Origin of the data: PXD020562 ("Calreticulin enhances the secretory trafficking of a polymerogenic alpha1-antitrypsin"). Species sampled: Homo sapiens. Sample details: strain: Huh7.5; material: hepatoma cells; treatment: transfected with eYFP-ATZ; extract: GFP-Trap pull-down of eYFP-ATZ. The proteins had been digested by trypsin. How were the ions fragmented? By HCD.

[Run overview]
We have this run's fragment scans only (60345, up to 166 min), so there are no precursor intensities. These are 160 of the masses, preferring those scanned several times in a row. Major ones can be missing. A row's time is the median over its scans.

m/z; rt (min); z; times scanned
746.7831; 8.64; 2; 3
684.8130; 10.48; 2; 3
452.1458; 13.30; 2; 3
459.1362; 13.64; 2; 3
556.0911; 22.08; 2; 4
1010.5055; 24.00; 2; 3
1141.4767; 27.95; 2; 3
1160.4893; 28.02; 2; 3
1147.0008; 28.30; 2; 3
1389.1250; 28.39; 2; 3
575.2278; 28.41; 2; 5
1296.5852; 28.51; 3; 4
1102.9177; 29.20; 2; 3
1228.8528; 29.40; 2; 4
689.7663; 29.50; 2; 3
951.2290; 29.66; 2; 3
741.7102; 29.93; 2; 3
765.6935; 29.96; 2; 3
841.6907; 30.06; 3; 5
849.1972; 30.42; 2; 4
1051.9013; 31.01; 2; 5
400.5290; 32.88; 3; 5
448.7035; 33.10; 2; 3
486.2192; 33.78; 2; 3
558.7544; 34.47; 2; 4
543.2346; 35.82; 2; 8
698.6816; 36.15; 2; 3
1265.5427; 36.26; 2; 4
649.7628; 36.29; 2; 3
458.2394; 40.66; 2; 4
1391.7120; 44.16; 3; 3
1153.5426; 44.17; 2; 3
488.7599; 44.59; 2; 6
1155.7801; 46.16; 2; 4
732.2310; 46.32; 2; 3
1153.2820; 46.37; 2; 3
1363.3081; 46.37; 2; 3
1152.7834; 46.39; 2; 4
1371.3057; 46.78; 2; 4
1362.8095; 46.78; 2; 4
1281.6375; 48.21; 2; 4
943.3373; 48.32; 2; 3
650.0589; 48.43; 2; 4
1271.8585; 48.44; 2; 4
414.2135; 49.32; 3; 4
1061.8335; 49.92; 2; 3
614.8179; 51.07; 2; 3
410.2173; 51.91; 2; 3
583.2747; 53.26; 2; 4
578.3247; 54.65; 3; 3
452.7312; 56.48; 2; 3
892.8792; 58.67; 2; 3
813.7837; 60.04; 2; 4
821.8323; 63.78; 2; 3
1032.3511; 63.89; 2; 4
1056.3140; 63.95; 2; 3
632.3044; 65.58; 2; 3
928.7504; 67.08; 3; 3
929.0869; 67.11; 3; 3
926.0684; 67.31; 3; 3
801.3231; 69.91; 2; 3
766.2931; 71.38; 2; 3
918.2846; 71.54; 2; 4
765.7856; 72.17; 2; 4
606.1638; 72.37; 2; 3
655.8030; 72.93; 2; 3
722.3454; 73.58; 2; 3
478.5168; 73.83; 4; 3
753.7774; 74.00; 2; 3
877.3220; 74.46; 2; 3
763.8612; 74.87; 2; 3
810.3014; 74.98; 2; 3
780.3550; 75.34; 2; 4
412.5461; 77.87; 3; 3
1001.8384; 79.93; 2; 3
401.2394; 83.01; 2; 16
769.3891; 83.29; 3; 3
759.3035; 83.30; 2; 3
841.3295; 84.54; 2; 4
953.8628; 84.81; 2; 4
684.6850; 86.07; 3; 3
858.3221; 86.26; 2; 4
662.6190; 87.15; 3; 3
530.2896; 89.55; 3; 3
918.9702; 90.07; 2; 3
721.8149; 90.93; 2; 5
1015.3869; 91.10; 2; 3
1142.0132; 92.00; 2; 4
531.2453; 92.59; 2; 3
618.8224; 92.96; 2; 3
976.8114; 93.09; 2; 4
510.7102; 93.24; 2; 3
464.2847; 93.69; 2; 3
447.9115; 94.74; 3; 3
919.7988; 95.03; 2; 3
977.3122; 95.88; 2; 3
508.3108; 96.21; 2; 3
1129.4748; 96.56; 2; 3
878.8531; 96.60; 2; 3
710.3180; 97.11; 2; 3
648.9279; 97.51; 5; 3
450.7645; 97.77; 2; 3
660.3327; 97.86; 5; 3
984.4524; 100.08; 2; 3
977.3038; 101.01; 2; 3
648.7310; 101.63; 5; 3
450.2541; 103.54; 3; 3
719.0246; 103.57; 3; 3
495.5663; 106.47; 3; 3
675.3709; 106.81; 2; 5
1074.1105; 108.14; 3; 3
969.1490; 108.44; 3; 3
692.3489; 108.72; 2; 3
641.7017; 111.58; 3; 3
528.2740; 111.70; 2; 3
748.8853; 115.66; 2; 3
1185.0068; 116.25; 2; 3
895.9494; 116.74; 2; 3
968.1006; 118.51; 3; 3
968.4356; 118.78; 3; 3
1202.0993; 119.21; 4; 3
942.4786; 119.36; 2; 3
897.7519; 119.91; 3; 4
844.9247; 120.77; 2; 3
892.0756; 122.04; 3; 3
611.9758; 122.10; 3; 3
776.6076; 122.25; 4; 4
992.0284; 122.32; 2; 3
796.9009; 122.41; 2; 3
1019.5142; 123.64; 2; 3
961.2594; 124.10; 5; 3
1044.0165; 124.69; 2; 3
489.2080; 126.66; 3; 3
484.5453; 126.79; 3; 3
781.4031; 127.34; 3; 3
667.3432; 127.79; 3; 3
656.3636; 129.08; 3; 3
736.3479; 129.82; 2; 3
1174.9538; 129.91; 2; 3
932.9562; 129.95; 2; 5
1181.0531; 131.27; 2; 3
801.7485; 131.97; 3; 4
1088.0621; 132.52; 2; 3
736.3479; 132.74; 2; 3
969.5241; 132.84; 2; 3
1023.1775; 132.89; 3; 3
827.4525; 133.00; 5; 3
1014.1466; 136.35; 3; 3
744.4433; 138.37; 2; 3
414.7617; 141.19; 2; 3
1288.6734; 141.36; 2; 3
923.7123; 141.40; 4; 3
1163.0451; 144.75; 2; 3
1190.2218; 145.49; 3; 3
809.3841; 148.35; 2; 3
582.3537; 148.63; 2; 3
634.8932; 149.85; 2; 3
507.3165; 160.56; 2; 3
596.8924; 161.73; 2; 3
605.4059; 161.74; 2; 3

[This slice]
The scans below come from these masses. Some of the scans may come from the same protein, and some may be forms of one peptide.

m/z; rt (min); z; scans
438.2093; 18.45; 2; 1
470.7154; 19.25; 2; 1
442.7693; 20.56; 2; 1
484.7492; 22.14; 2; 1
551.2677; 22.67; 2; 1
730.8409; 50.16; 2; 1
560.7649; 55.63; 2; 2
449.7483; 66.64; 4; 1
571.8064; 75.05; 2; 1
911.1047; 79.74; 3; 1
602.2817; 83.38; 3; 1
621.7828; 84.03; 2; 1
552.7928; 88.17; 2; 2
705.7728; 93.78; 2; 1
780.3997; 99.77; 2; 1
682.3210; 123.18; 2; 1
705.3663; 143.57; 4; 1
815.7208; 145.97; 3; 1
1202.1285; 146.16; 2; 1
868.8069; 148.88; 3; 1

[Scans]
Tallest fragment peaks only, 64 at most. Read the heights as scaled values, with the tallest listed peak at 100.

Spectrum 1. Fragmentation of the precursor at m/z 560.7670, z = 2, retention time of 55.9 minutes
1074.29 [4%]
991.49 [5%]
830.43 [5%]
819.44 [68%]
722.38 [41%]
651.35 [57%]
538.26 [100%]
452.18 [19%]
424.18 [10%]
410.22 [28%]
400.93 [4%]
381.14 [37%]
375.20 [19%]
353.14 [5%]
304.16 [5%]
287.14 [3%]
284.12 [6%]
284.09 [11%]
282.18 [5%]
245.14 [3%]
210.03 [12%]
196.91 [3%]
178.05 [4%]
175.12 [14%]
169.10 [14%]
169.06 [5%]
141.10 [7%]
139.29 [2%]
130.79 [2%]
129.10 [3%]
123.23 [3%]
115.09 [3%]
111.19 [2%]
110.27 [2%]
Identified fragments: y1 +R at 175.12, y2 +E at 304.16, y3 +A at 375.20, y4 +Y at 538.26, y5 +I at 651.35, y6 +A at 722.38, y7 +P at 819.44, y7²⁺ at 410.22, y9 +GD at 991.49, y2-NH3 at 287.14, b2-H2O at 169.06, b3-H2O at 284.09, b4-H2O at 381.14, b5-H2O at 452.18, PA-CO internal at 141.10, PA internal at 169.10, PAI internal at 282.18, DPA internal at 284.12
Suggested sequence: EGDPAIYAER
Estimated probability: 99%
Other contenders: -
Protein: Testin (TES, Q9UGI8)

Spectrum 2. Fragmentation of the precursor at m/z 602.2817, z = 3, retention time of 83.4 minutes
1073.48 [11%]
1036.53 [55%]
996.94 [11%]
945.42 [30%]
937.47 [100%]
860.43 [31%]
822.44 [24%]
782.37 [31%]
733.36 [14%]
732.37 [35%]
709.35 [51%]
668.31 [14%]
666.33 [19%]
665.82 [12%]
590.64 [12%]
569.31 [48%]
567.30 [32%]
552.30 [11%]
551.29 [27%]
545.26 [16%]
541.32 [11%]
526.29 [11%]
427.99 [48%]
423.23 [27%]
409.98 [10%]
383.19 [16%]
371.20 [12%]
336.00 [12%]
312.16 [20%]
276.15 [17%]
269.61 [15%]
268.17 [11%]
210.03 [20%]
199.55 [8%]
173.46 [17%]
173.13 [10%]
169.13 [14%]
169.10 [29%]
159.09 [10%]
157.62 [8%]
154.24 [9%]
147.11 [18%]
Identified fragments: y1 +K at 147.11, y2 +E at 276.15, y3 +F at 423.23, y5 +MN at 668.31, y7 +YN at 945.42, y8 +Q at 1073.48, b3 +DRV at 371.20, b5 +PT at 569.31, b6 +Y at 732.37, b7 +Q at 860.43, b5-H2O at 551.29, a5 at 541.32
Suggested sequence: DRVPTYQYNMNFEK
Estimated probability: 99%
Other contenders: -
Protein: Caspase-7 (CASP7, P55210)

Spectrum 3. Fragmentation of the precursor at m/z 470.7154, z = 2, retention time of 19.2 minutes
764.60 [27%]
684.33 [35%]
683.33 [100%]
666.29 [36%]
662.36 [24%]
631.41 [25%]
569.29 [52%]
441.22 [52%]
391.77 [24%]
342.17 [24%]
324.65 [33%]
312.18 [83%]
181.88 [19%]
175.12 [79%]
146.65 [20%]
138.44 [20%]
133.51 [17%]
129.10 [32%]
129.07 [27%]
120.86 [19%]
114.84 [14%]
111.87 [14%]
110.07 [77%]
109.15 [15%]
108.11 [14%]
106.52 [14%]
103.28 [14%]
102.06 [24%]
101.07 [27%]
Identified fragments: y1 +R at 175.12, y2 +H at 312.18, y3 +E at 441.22, y4 +Q at 569.29, y5 +N at 683.33, y5²⁺ at 342.17, b2 +AG at 129.07, y5-NH3 at 666.29, a2 at 101.07, imm. E at 102.06, imm. H at 110.07
Suggested sequence: AGENQEHR
Estimated probability: 99%
Other contenders: -
Protein: Protein LSM14 homolog A (LSM14A, Q8ND56)

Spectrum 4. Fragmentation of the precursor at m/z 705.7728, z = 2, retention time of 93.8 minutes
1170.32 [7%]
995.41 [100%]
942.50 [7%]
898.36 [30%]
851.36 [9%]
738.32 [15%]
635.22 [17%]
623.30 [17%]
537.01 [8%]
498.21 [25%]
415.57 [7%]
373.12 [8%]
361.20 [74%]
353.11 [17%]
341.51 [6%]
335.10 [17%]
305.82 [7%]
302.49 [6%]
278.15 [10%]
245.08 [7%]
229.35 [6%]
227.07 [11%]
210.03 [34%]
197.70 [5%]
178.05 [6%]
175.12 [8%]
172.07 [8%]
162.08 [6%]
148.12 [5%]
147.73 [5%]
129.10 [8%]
Identified fragments: y1 +R at 175.12, y2 +W at 361.20, y4 +FD at 623.30, y5 +D at 738.32, y6 +C(+57.02) at 898.36, y7 +P at 995.41, y7²⁺ at 498.21, b2 +ED at 245.08, b2-H2O at 227.07, GN internal at 172.07, PC(+57.02)DFD internal at 635.22
Suggested sequence: EDGNPC(+57.02)DFDWR
Estimated probability: 99%
Other contenders: -
Protein: Thioredoxin-related transmembrane protein 2 (TMX2, Q9Y320)

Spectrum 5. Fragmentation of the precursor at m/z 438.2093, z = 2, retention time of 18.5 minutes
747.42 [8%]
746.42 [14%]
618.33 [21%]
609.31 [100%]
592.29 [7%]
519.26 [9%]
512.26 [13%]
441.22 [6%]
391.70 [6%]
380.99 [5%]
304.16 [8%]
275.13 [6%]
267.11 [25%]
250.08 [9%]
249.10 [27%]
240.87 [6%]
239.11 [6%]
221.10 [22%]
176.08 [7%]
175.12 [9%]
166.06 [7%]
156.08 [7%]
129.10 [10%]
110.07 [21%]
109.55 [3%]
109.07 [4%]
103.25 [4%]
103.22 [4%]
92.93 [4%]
Identified fragments: y1 +R at 175.12, y2 +E at 304.16, y3 +H at 441.22, y4 +A at 512.26, y5 +P at 609.31, b2 +EH at 267.11, y5-NH3 at 592.29, b2-H2O at 249.10, a2 at 239.11, imm. H at 110.07
Suggested sequence: EHPAHER
Estimated probability: 99%
Other contenders: -
Protein: Coatomer subunit beta (COPB1, P53618)

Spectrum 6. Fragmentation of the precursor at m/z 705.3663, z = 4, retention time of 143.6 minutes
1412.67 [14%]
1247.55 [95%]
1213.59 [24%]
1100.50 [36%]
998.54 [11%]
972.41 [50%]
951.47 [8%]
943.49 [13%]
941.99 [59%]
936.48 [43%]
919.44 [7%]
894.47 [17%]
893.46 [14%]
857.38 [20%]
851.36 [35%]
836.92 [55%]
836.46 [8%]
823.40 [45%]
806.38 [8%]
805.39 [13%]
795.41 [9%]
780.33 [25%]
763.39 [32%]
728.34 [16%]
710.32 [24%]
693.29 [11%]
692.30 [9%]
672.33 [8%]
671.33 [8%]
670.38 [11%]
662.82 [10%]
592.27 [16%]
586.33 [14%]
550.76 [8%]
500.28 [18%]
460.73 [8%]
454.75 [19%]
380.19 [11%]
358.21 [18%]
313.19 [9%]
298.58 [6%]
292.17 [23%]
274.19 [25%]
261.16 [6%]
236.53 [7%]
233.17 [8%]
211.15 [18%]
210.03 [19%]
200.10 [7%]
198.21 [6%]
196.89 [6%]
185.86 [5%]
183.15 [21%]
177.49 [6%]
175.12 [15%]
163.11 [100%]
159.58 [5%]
Identified fragments: no assignments
Suggested sequence: not identified

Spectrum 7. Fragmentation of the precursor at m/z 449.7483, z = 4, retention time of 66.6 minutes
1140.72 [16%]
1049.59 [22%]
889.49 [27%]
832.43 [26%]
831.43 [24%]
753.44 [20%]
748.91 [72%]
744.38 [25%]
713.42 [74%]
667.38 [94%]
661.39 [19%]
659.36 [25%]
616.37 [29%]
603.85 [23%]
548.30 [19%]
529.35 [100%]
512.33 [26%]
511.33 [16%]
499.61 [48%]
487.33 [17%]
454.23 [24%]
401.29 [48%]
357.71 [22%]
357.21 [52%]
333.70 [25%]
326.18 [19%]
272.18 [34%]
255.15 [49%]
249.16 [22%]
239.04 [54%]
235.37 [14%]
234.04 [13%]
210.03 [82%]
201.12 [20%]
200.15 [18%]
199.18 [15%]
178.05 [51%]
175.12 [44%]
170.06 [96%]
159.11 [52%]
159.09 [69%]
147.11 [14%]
Identified fragments: y1 +R at 175.12, y3 +LL at 401.29, y4 +Q at 529.35, y5²⁺ +H at 333.70, y6 +S at 753.44, y9 +PQA at 1049.59, y11²⁺ +QR at 667.38, y12²⁺ +Y at 748.91, y12³⁺ at 499.61, y4-NH3 at 512.33, a2 at 272.18, imm. W at 159.09
Suggested sequence: WLYQRPQASHQLLR
Estimated probability: 99%
Other contenders: -
Protein: Uroporphyrinogen decarboxylase (UROD, P06132)

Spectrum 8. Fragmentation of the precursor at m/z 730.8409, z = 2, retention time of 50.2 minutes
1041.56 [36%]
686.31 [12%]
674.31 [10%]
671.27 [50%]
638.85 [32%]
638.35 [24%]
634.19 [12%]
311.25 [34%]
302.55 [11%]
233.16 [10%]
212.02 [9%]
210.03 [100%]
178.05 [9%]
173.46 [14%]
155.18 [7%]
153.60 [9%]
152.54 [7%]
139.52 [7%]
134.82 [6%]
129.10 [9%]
Identified fragments: no assignments
Suggested sequence: unassigned

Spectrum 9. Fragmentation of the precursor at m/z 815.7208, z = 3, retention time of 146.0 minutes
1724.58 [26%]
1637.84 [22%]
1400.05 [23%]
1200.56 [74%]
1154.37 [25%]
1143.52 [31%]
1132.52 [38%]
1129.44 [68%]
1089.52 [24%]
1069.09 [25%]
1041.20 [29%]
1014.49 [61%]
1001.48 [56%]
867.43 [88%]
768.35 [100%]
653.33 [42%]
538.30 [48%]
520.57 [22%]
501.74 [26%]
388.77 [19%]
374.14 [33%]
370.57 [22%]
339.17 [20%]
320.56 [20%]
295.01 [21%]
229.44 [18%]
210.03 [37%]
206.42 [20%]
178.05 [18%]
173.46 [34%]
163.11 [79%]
Identified fragments: y4 at 538.30, y5 +D at 653.33, y6 +D at 768.35, y7 +V at 867.43, y8 +F at 1014.49, y9 +E at 1143.52, y10 +G at 1200.56, b10 at 1001.48, b11 +M at 1132.52
Suggested sequence: AGVPMEVM(+15.99)GLMLGEFVDDYTVR
Estimated probability: 50%
Other contenders: AGVPM(+15.99)EVMGLMLGEFVDDYTVR - 40%
The peaks do not settle the modification site.
Protein: 26S proteasome non-ATPase regulatory subunit 14 (PSMD14, O00487)

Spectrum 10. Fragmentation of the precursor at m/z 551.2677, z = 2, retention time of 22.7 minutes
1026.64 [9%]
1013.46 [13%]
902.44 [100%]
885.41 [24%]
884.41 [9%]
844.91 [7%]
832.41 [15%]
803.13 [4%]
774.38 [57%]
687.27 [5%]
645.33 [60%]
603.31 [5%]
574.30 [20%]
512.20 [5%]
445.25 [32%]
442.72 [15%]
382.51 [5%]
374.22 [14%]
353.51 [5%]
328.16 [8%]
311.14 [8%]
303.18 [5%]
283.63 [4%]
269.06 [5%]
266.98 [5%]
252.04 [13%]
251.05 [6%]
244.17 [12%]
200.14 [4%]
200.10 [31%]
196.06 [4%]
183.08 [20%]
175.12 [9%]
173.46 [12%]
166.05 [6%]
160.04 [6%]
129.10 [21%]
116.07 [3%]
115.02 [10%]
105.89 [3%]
Identified fragments: y1 +R at 175.12, y2 +Q at 303.18, y3 +A at 374.22, y4 +A at 445.25, y5 +E at 574.30, y6 +A at 645.33, y7 +E at 774.38, y8 +Q at 902.44, b2 +AQ at 200.10, b3 +Q at 328.16, y8-NH3 at 885.41, y8-H2O²⁺ at 442.72, y9-NH3 at 1013.46, b2-NH3 at 183.08, b3-NH3 at 311.14
Suggested sequence: AQQEAEAAQR
Estimated probability: 99%
Other contenders: -
Protein: Tubulin-folding cofactor B (TBCB, Q99426)

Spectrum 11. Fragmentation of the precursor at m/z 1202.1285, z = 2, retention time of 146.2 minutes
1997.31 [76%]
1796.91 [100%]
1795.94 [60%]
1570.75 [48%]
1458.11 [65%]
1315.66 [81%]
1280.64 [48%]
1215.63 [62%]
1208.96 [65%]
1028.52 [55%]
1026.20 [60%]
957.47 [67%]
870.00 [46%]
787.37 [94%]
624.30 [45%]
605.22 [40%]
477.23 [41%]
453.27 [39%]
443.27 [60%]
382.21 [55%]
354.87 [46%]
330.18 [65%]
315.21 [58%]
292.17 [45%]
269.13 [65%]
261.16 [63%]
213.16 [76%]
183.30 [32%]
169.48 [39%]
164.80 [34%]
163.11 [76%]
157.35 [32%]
Identified fragments: y2 +NK at 261.16, y4 +TD at 477.23, y5 +F at 624.30, y6 +Y at 787.37, y8 +GI at 957.47, y9 +A at 1028.52, y12 +TSV at 1315.66, y17 at 1795.94, b2 +VL at 213.16, b4-H2O at 443.27, PGN internal at 269.13, PGNL internal at 382.21
Suggested sequence: VLFTFPGNLVTSVAGIYFTDNK
Estimated probability: 90%
Other contenders: -
Protein: TRPM8 channel-associated factor 1 (TCAF1, Q9Y4C2)

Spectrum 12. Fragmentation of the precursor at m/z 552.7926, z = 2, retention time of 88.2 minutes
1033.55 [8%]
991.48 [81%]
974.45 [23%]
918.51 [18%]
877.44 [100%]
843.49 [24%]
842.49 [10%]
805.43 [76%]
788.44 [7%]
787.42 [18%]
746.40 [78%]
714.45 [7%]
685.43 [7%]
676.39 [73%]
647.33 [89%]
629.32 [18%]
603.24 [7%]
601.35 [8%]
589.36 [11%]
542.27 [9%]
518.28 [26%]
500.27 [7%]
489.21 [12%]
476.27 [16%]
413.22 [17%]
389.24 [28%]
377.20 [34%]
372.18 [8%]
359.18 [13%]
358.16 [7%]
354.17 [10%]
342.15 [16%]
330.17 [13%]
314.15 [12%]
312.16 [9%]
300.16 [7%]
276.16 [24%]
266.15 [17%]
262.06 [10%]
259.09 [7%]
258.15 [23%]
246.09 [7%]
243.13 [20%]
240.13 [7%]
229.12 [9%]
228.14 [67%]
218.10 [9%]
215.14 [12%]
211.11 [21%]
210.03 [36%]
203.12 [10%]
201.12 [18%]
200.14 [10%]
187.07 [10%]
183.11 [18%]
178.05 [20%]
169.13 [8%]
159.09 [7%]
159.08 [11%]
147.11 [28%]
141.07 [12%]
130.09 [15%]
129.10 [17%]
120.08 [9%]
Identified fragments: y1 +K at 147.11, y2 +E at 276.16, y3 +T at 377.20, y4 +V at 476.27, y5 +L at 589.36, y6 +S at 676.39, y7 +E at 805.43, y8 +I at 918.51, y9 +D at 1033.55, b2 +AD at 187.07, b3 +I at 300.16, b6 +ESL at 629.32, y1-H2O at 129.10, y1-NH3 at 130.09, y2-H2O at 258.15, y7-H2O at 787.42, a2 at 159.08, IES-H2O internal at 312.16, IES internal at 330.17, DIE internal at 358.16
Suggested sequence: ADIESLVTEK
Estimated probability: 99%
Other contenders: -
Protein: Golgin subfamily A member 4 (GOLGA4, Q13439)

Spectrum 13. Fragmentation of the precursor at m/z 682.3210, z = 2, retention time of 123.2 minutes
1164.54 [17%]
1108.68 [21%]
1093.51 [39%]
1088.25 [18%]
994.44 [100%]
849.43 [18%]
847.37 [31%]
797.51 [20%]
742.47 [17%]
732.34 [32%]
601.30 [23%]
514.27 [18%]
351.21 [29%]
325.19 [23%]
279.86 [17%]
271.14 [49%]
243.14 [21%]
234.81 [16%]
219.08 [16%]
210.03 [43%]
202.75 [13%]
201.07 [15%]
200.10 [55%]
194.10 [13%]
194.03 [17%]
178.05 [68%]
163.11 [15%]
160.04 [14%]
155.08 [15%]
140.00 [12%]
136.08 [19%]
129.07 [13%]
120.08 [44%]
Identified fragments: y3 +FGK at 351.21, y4 +Y at 514.27, y5 +S at 601.30, y6 +M at 732.34, y7 +D at 847.37, y8 +F at 994.44, y9 +V at 1093.51, y10 +A at 1164.54, b2 +GA at 129.07, b3 +A at 200.10, b4 +A at 271.14, a4 at 243.14, MS-H2O internal at 201.07, MS internal at 219.08, imm. F at 120.08, imm. Y at 136.08
Suggested sequence: GAAAVFDMSYFGK
Estimated probability: 99%
Other contenders: -
Protein: Sarcosine dehydrogenase, mitochondrial (SARDH, Q9UL12)

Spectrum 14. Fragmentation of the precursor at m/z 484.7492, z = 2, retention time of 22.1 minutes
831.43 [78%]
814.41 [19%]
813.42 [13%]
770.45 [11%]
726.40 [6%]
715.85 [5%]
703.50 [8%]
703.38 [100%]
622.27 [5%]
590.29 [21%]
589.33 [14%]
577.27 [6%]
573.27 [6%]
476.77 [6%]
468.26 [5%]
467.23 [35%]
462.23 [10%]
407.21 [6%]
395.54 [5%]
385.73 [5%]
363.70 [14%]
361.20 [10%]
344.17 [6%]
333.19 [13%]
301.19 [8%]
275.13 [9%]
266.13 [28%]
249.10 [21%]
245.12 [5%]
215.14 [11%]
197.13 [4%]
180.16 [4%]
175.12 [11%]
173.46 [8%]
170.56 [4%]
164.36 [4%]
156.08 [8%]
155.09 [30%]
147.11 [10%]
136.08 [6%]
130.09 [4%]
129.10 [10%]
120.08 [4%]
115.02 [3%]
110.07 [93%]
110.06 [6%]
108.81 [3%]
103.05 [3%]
Identified fragments: y1 +R at 175.12, y3 +AS at 333.19, y4 +E at 462.23, y5 +Q at 590.29, y6 +L at 703.38, y7 +Q at 831.43, b2 +HQ at 266.13, y2-NH3 at 245.12, y5-NH3 at 573.27, y7-H2O at 813.42, y7-NH3 at 814.41, y7-H2O²⁺ at 407.21, b2-NH3 at 249.10, b3-H2O at 361.20, imm. H at 110.07
Suggested sequence: HQLQEASR
Estimated probability: 99%
Other contenders: -
Protein: Clustered mitochondria protein homolog (CLUH, O75153)

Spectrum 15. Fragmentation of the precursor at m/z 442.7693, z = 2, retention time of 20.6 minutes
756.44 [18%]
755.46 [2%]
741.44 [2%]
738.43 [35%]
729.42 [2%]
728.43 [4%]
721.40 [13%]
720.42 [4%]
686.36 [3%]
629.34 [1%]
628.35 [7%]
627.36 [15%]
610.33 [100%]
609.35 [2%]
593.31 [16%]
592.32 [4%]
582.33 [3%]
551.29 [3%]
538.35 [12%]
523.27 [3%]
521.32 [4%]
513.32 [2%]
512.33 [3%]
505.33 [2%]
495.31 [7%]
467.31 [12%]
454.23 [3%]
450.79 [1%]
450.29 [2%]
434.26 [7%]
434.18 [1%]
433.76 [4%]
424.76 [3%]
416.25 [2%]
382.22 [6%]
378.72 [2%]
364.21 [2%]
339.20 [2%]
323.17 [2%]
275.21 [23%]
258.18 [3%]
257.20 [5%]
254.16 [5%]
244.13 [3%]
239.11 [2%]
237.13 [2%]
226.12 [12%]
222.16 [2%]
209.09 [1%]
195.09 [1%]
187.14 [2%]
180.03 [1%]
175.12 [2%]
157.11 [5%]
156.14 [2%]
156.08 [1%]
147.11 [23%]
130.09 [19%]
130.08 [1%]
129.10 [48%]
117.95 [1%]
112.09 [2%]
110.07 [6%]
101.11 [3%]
Identified fragments: y1 +K at 147.11, y2 +K at 275.21, y6 at 728.43, b2 +RP at 254.16, b3 +Q at 382.22, b4 +I at 495.31, b5 +D at 610.33, b6 +K at 738.43, y1-H2O at 129.10, y1-NH3 at 130.09, y2-H2O at 257.20, y2-NH3 at 258.18, b2-NH3 at 237.13, b3-H2O at 364.21, b5-H2O at 592.32, b5-NH3 at 593.31, b6-H2O at 720.42, b6-NH3 at 721.40, a4 at 467.31, a5 at 582.33, parent-H2O²⁺ at 433.76, parent-NH3²⁺ at 434.26, PQ internal at 226.12, DK internal at 244.13, PQI internal at 339.20, PQID internal at 454.23, imm. K at 101.11, imm. R-NH3 at 112.09
Suggested sequence: RPQIDKK
Estimated probability: 99%
Other contenders: -
Protein: Thioredoxin-related transmembrane protein 2 (TMX2, Q9Y320)

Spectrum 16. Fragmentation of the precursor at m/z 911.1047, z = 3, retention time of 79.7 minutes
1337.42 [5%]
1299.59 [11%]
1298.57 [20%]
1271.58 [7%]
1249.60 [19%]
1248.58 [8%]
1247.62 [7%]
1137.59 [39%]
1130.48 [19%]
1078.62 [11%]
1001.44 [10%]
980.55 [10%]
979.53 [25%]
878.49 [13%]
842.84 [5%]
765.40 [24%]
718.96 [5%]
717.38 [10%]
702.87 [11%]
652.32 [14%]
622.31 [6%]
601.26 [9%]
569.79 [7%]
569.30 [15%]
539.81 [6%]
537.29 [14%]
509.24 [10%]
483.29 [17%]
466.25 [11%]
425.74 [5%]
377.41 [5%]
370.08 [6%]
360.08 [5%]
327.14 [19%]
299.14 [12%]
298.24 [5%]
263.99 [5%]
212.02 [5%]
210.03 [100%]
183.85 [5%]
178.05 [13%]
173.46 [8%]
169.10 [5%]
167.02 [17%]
Identified fragments: y5 at 483.29, y12 at 1137.59, y12²⁺ at 569.30, y16²⁺ at 717.38, b5 at 601.26, b9 at 1001.44, b10 +E at 1130.48, b12 +PA at 1298.57, y9-H2O²⁺ at 425.74, y14-H2O at 1247.62, b26-H2O²⁺ at 1248.58
Suggested sequence: DRAEEPMATEPAPAGAPGDLGSQPPAAK
Estimated probability: 60%
Other contenders: -
Protein: Clustered mitochondria protein homolog (CLUH, O75153), if the peptide is right

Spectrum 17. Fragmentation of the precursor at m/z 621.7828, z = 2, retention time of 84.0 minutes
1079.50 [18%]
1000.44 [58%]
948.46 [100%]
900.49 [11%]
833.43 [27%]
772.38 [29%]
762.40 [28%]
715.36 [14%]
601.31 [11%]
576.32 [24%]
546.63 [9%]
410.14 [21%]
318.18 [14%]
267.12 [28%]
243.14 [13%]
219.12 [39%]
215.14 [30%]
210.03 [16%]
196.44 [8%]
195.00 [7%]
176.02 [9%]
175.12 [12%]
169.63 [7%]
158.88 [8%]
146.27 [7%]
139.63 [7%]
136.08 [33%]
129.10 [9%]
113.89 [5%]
Identified fragments: y1 +R at 175.12, y5 at 576.32, y6 +W at 762.40, y7 +A at 833.43, y8 +D at 948.46, y9 +M at 1079.50, b3 +YMD at 410.14, a2 at 267.12, imm. Y at 136.08
Suggested sequence: YMDAWNTVSR
Estimated probability: 99%
Other contenders: -
Protein: Mitochondrial import inner membrane translocase subunit Tim13 (TIMM13, Q9Y5L4)

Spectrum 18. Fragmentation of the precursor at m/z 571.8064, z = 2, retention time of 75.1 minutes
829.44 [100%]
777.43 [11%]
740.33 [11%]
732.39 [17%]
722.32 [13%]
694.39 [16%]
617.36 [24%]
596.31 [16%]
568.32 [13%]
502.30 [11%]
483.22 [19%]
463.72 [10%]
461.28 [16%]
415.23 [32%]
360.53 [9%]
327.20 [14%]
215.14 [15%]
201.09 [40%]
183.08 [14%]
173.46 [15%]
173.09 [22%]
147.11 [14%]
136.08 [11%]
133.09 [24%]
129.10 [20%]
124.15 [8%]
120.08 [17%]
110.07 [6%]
Identified fragments: y1 +K at 147.11, y4 +NIS at 461.28, y6 +GV at 617.36, y7 +D at 732.39, y8 +P at 829.44, y8²⁺ at 415.23, b2 +EA at 201.09, y1-H2O at 129.10, b2-H2O at 183.08, a2 at 173.09, VNI internal at 327.20, PDGVN internal at 483.22, PDGVNI internal at 596.31
Suggested sequence: EALPDGVNISK
Estimated probability: 99%
Other contenders: -
Protein: DNA polymerase epsilon subunit 3 (POLE3, Q9NRF9)

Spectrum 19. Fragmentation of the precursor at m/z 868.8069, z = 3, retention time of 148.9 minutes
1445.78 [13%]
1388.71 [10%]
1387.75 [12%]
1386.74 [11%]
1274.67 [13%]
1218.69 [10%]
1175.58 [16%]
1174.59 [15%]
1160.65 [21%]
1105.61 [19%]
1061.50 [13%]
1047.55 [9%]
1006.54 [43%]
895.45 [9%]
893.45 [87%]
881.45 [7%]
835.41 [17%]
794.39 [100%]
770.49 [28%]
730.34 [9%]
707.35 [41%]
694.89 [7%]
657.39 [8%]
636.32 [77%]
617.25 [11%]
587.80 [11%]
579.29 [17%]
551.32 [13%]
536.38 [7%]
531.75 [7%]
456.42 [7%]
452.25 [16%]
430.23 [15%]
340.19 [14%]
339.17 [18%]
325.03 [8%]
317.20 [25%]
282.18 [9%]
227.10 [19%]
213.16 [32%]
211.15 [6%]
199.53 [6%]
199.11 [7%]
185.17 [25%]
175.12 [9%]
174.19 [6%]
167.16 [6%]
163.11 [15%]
Identified fragments: y1 +R at 175.12, y3 +AA at 317.20, y5 +FD at 579.29, y6 +G at 636.32, y7 +A at 707.35, y8 +S at 794.39, y9 +V at 893.45, y10 +L at 1006.54, y11 +V at 1105.61, y12 +L at 1218.69, b2 +LV at 213.16, b5 +LPI at 536.38, b7 +AY at 770.49, b10 +EFN at 1160.65, b12 +PE at 1386.74, a2 at 185.17, PE-CO internal at 199.11, LP internal at 211.15, PE internal at 227.10, PIA internal at 282.18, PEL internal at 340.19, b12 iso1 at 1387.75
Suggested sequence: LVLPIAYEFNPELVLVSAGFDAAR
Estimated probability: 99%
Other contenders: -
Protein: Protein deacetylase HDAC6 (HDAC6, Q9UBN7)

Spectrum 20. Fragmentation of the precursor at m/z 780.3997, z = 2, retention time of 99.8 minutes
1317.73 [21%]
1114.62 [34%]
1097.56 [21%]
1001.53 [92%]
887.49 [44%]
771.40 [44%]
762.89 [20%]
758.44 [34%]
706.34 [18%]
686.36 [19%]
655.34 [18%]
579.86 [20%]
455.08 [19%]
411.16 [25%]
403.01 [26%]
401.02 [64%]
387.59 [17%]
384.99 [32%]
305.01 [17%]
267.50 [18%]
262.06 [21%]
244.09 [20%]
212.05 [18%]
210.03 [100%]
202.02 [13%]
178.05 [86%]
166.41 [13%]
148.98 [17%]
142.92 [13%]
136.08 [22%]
Identified fragments: y6 at 758.44, y7 +E at 887.49, y8 +N at 1001.53, y9 +L at 1114.62, b2 +QD at 244.09, y9-NH3 at 1097.56, parent-H2O²⁺ at 771.40
Suggested sequence: QDTTLNELQEQLK
Estimated probability: 90%
Other contenders: -
Protein: Golgin subfamily A member 4 (GOLGA4, Q13439)

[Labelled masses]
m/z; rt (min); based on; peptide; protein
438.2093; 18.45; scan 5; EHPAHER; COPB1
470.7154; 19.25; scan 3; AGENQEHR; LSM14A
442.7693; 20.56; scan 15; RPQIDKK; TMX2
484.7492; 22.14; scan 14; HQLQEASR; CLUH
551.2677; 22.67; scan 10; AQQEAEAAQR; TBCB
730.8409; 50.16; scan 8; unknown; -
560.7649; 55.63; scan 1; EGDPAIYAER; TES
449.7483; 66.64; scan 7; WLYQRPQASHQLLR; UROD
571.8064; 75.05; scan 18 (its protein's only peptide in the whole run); EALPDGVNISK; POLE3 (rests on one peptide)
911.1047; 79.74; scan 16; DRAEEPMATEPAPAGAPGDLGSQPPAAK (uncertain); CLUH, if the peptide is right
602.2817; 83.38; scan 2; DRVPTYQYNMNFEK; CASP7
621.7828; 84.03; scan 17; YMDAWNTVSR; TIMM13
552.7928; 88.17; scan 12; ADIESLVTEK; GOLGA4
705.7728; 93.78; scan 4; EDGNPC(+57.02)DFDWR; TMX2
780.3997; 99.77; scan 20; QDTTLNELQEQLK; GOLGA4
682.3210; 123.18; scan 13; GAAAVFDMSYFGK; SARDH
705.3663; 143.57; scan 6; unknown; -
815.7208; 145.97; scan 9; AGVPMEVM(+15.99)GLMLGEFVDDYTVR (site uncertain); PSMD14
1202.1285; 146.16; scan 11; VLFTFPGNLVTSVAGIYFTDNK; TCAF1
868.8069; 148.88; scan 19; LVLPIAYEFNPELVLVSAGFDAAR; HDAC6

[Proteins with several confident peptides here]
- Scans 4 and 15: 2 peptides of Thioredoxin-related transmembrane protein 2 (TMX2, Q9Y320). These scans cover residues 54-64 and 232-238 of its 296 residues.
- Scans 12 and 20: 2 peptides of Golgin subfamily A member 4 (GOLGA4, Q13439). These scans cover residues 1104-1116 and 1311-1320 of its 2230 residues.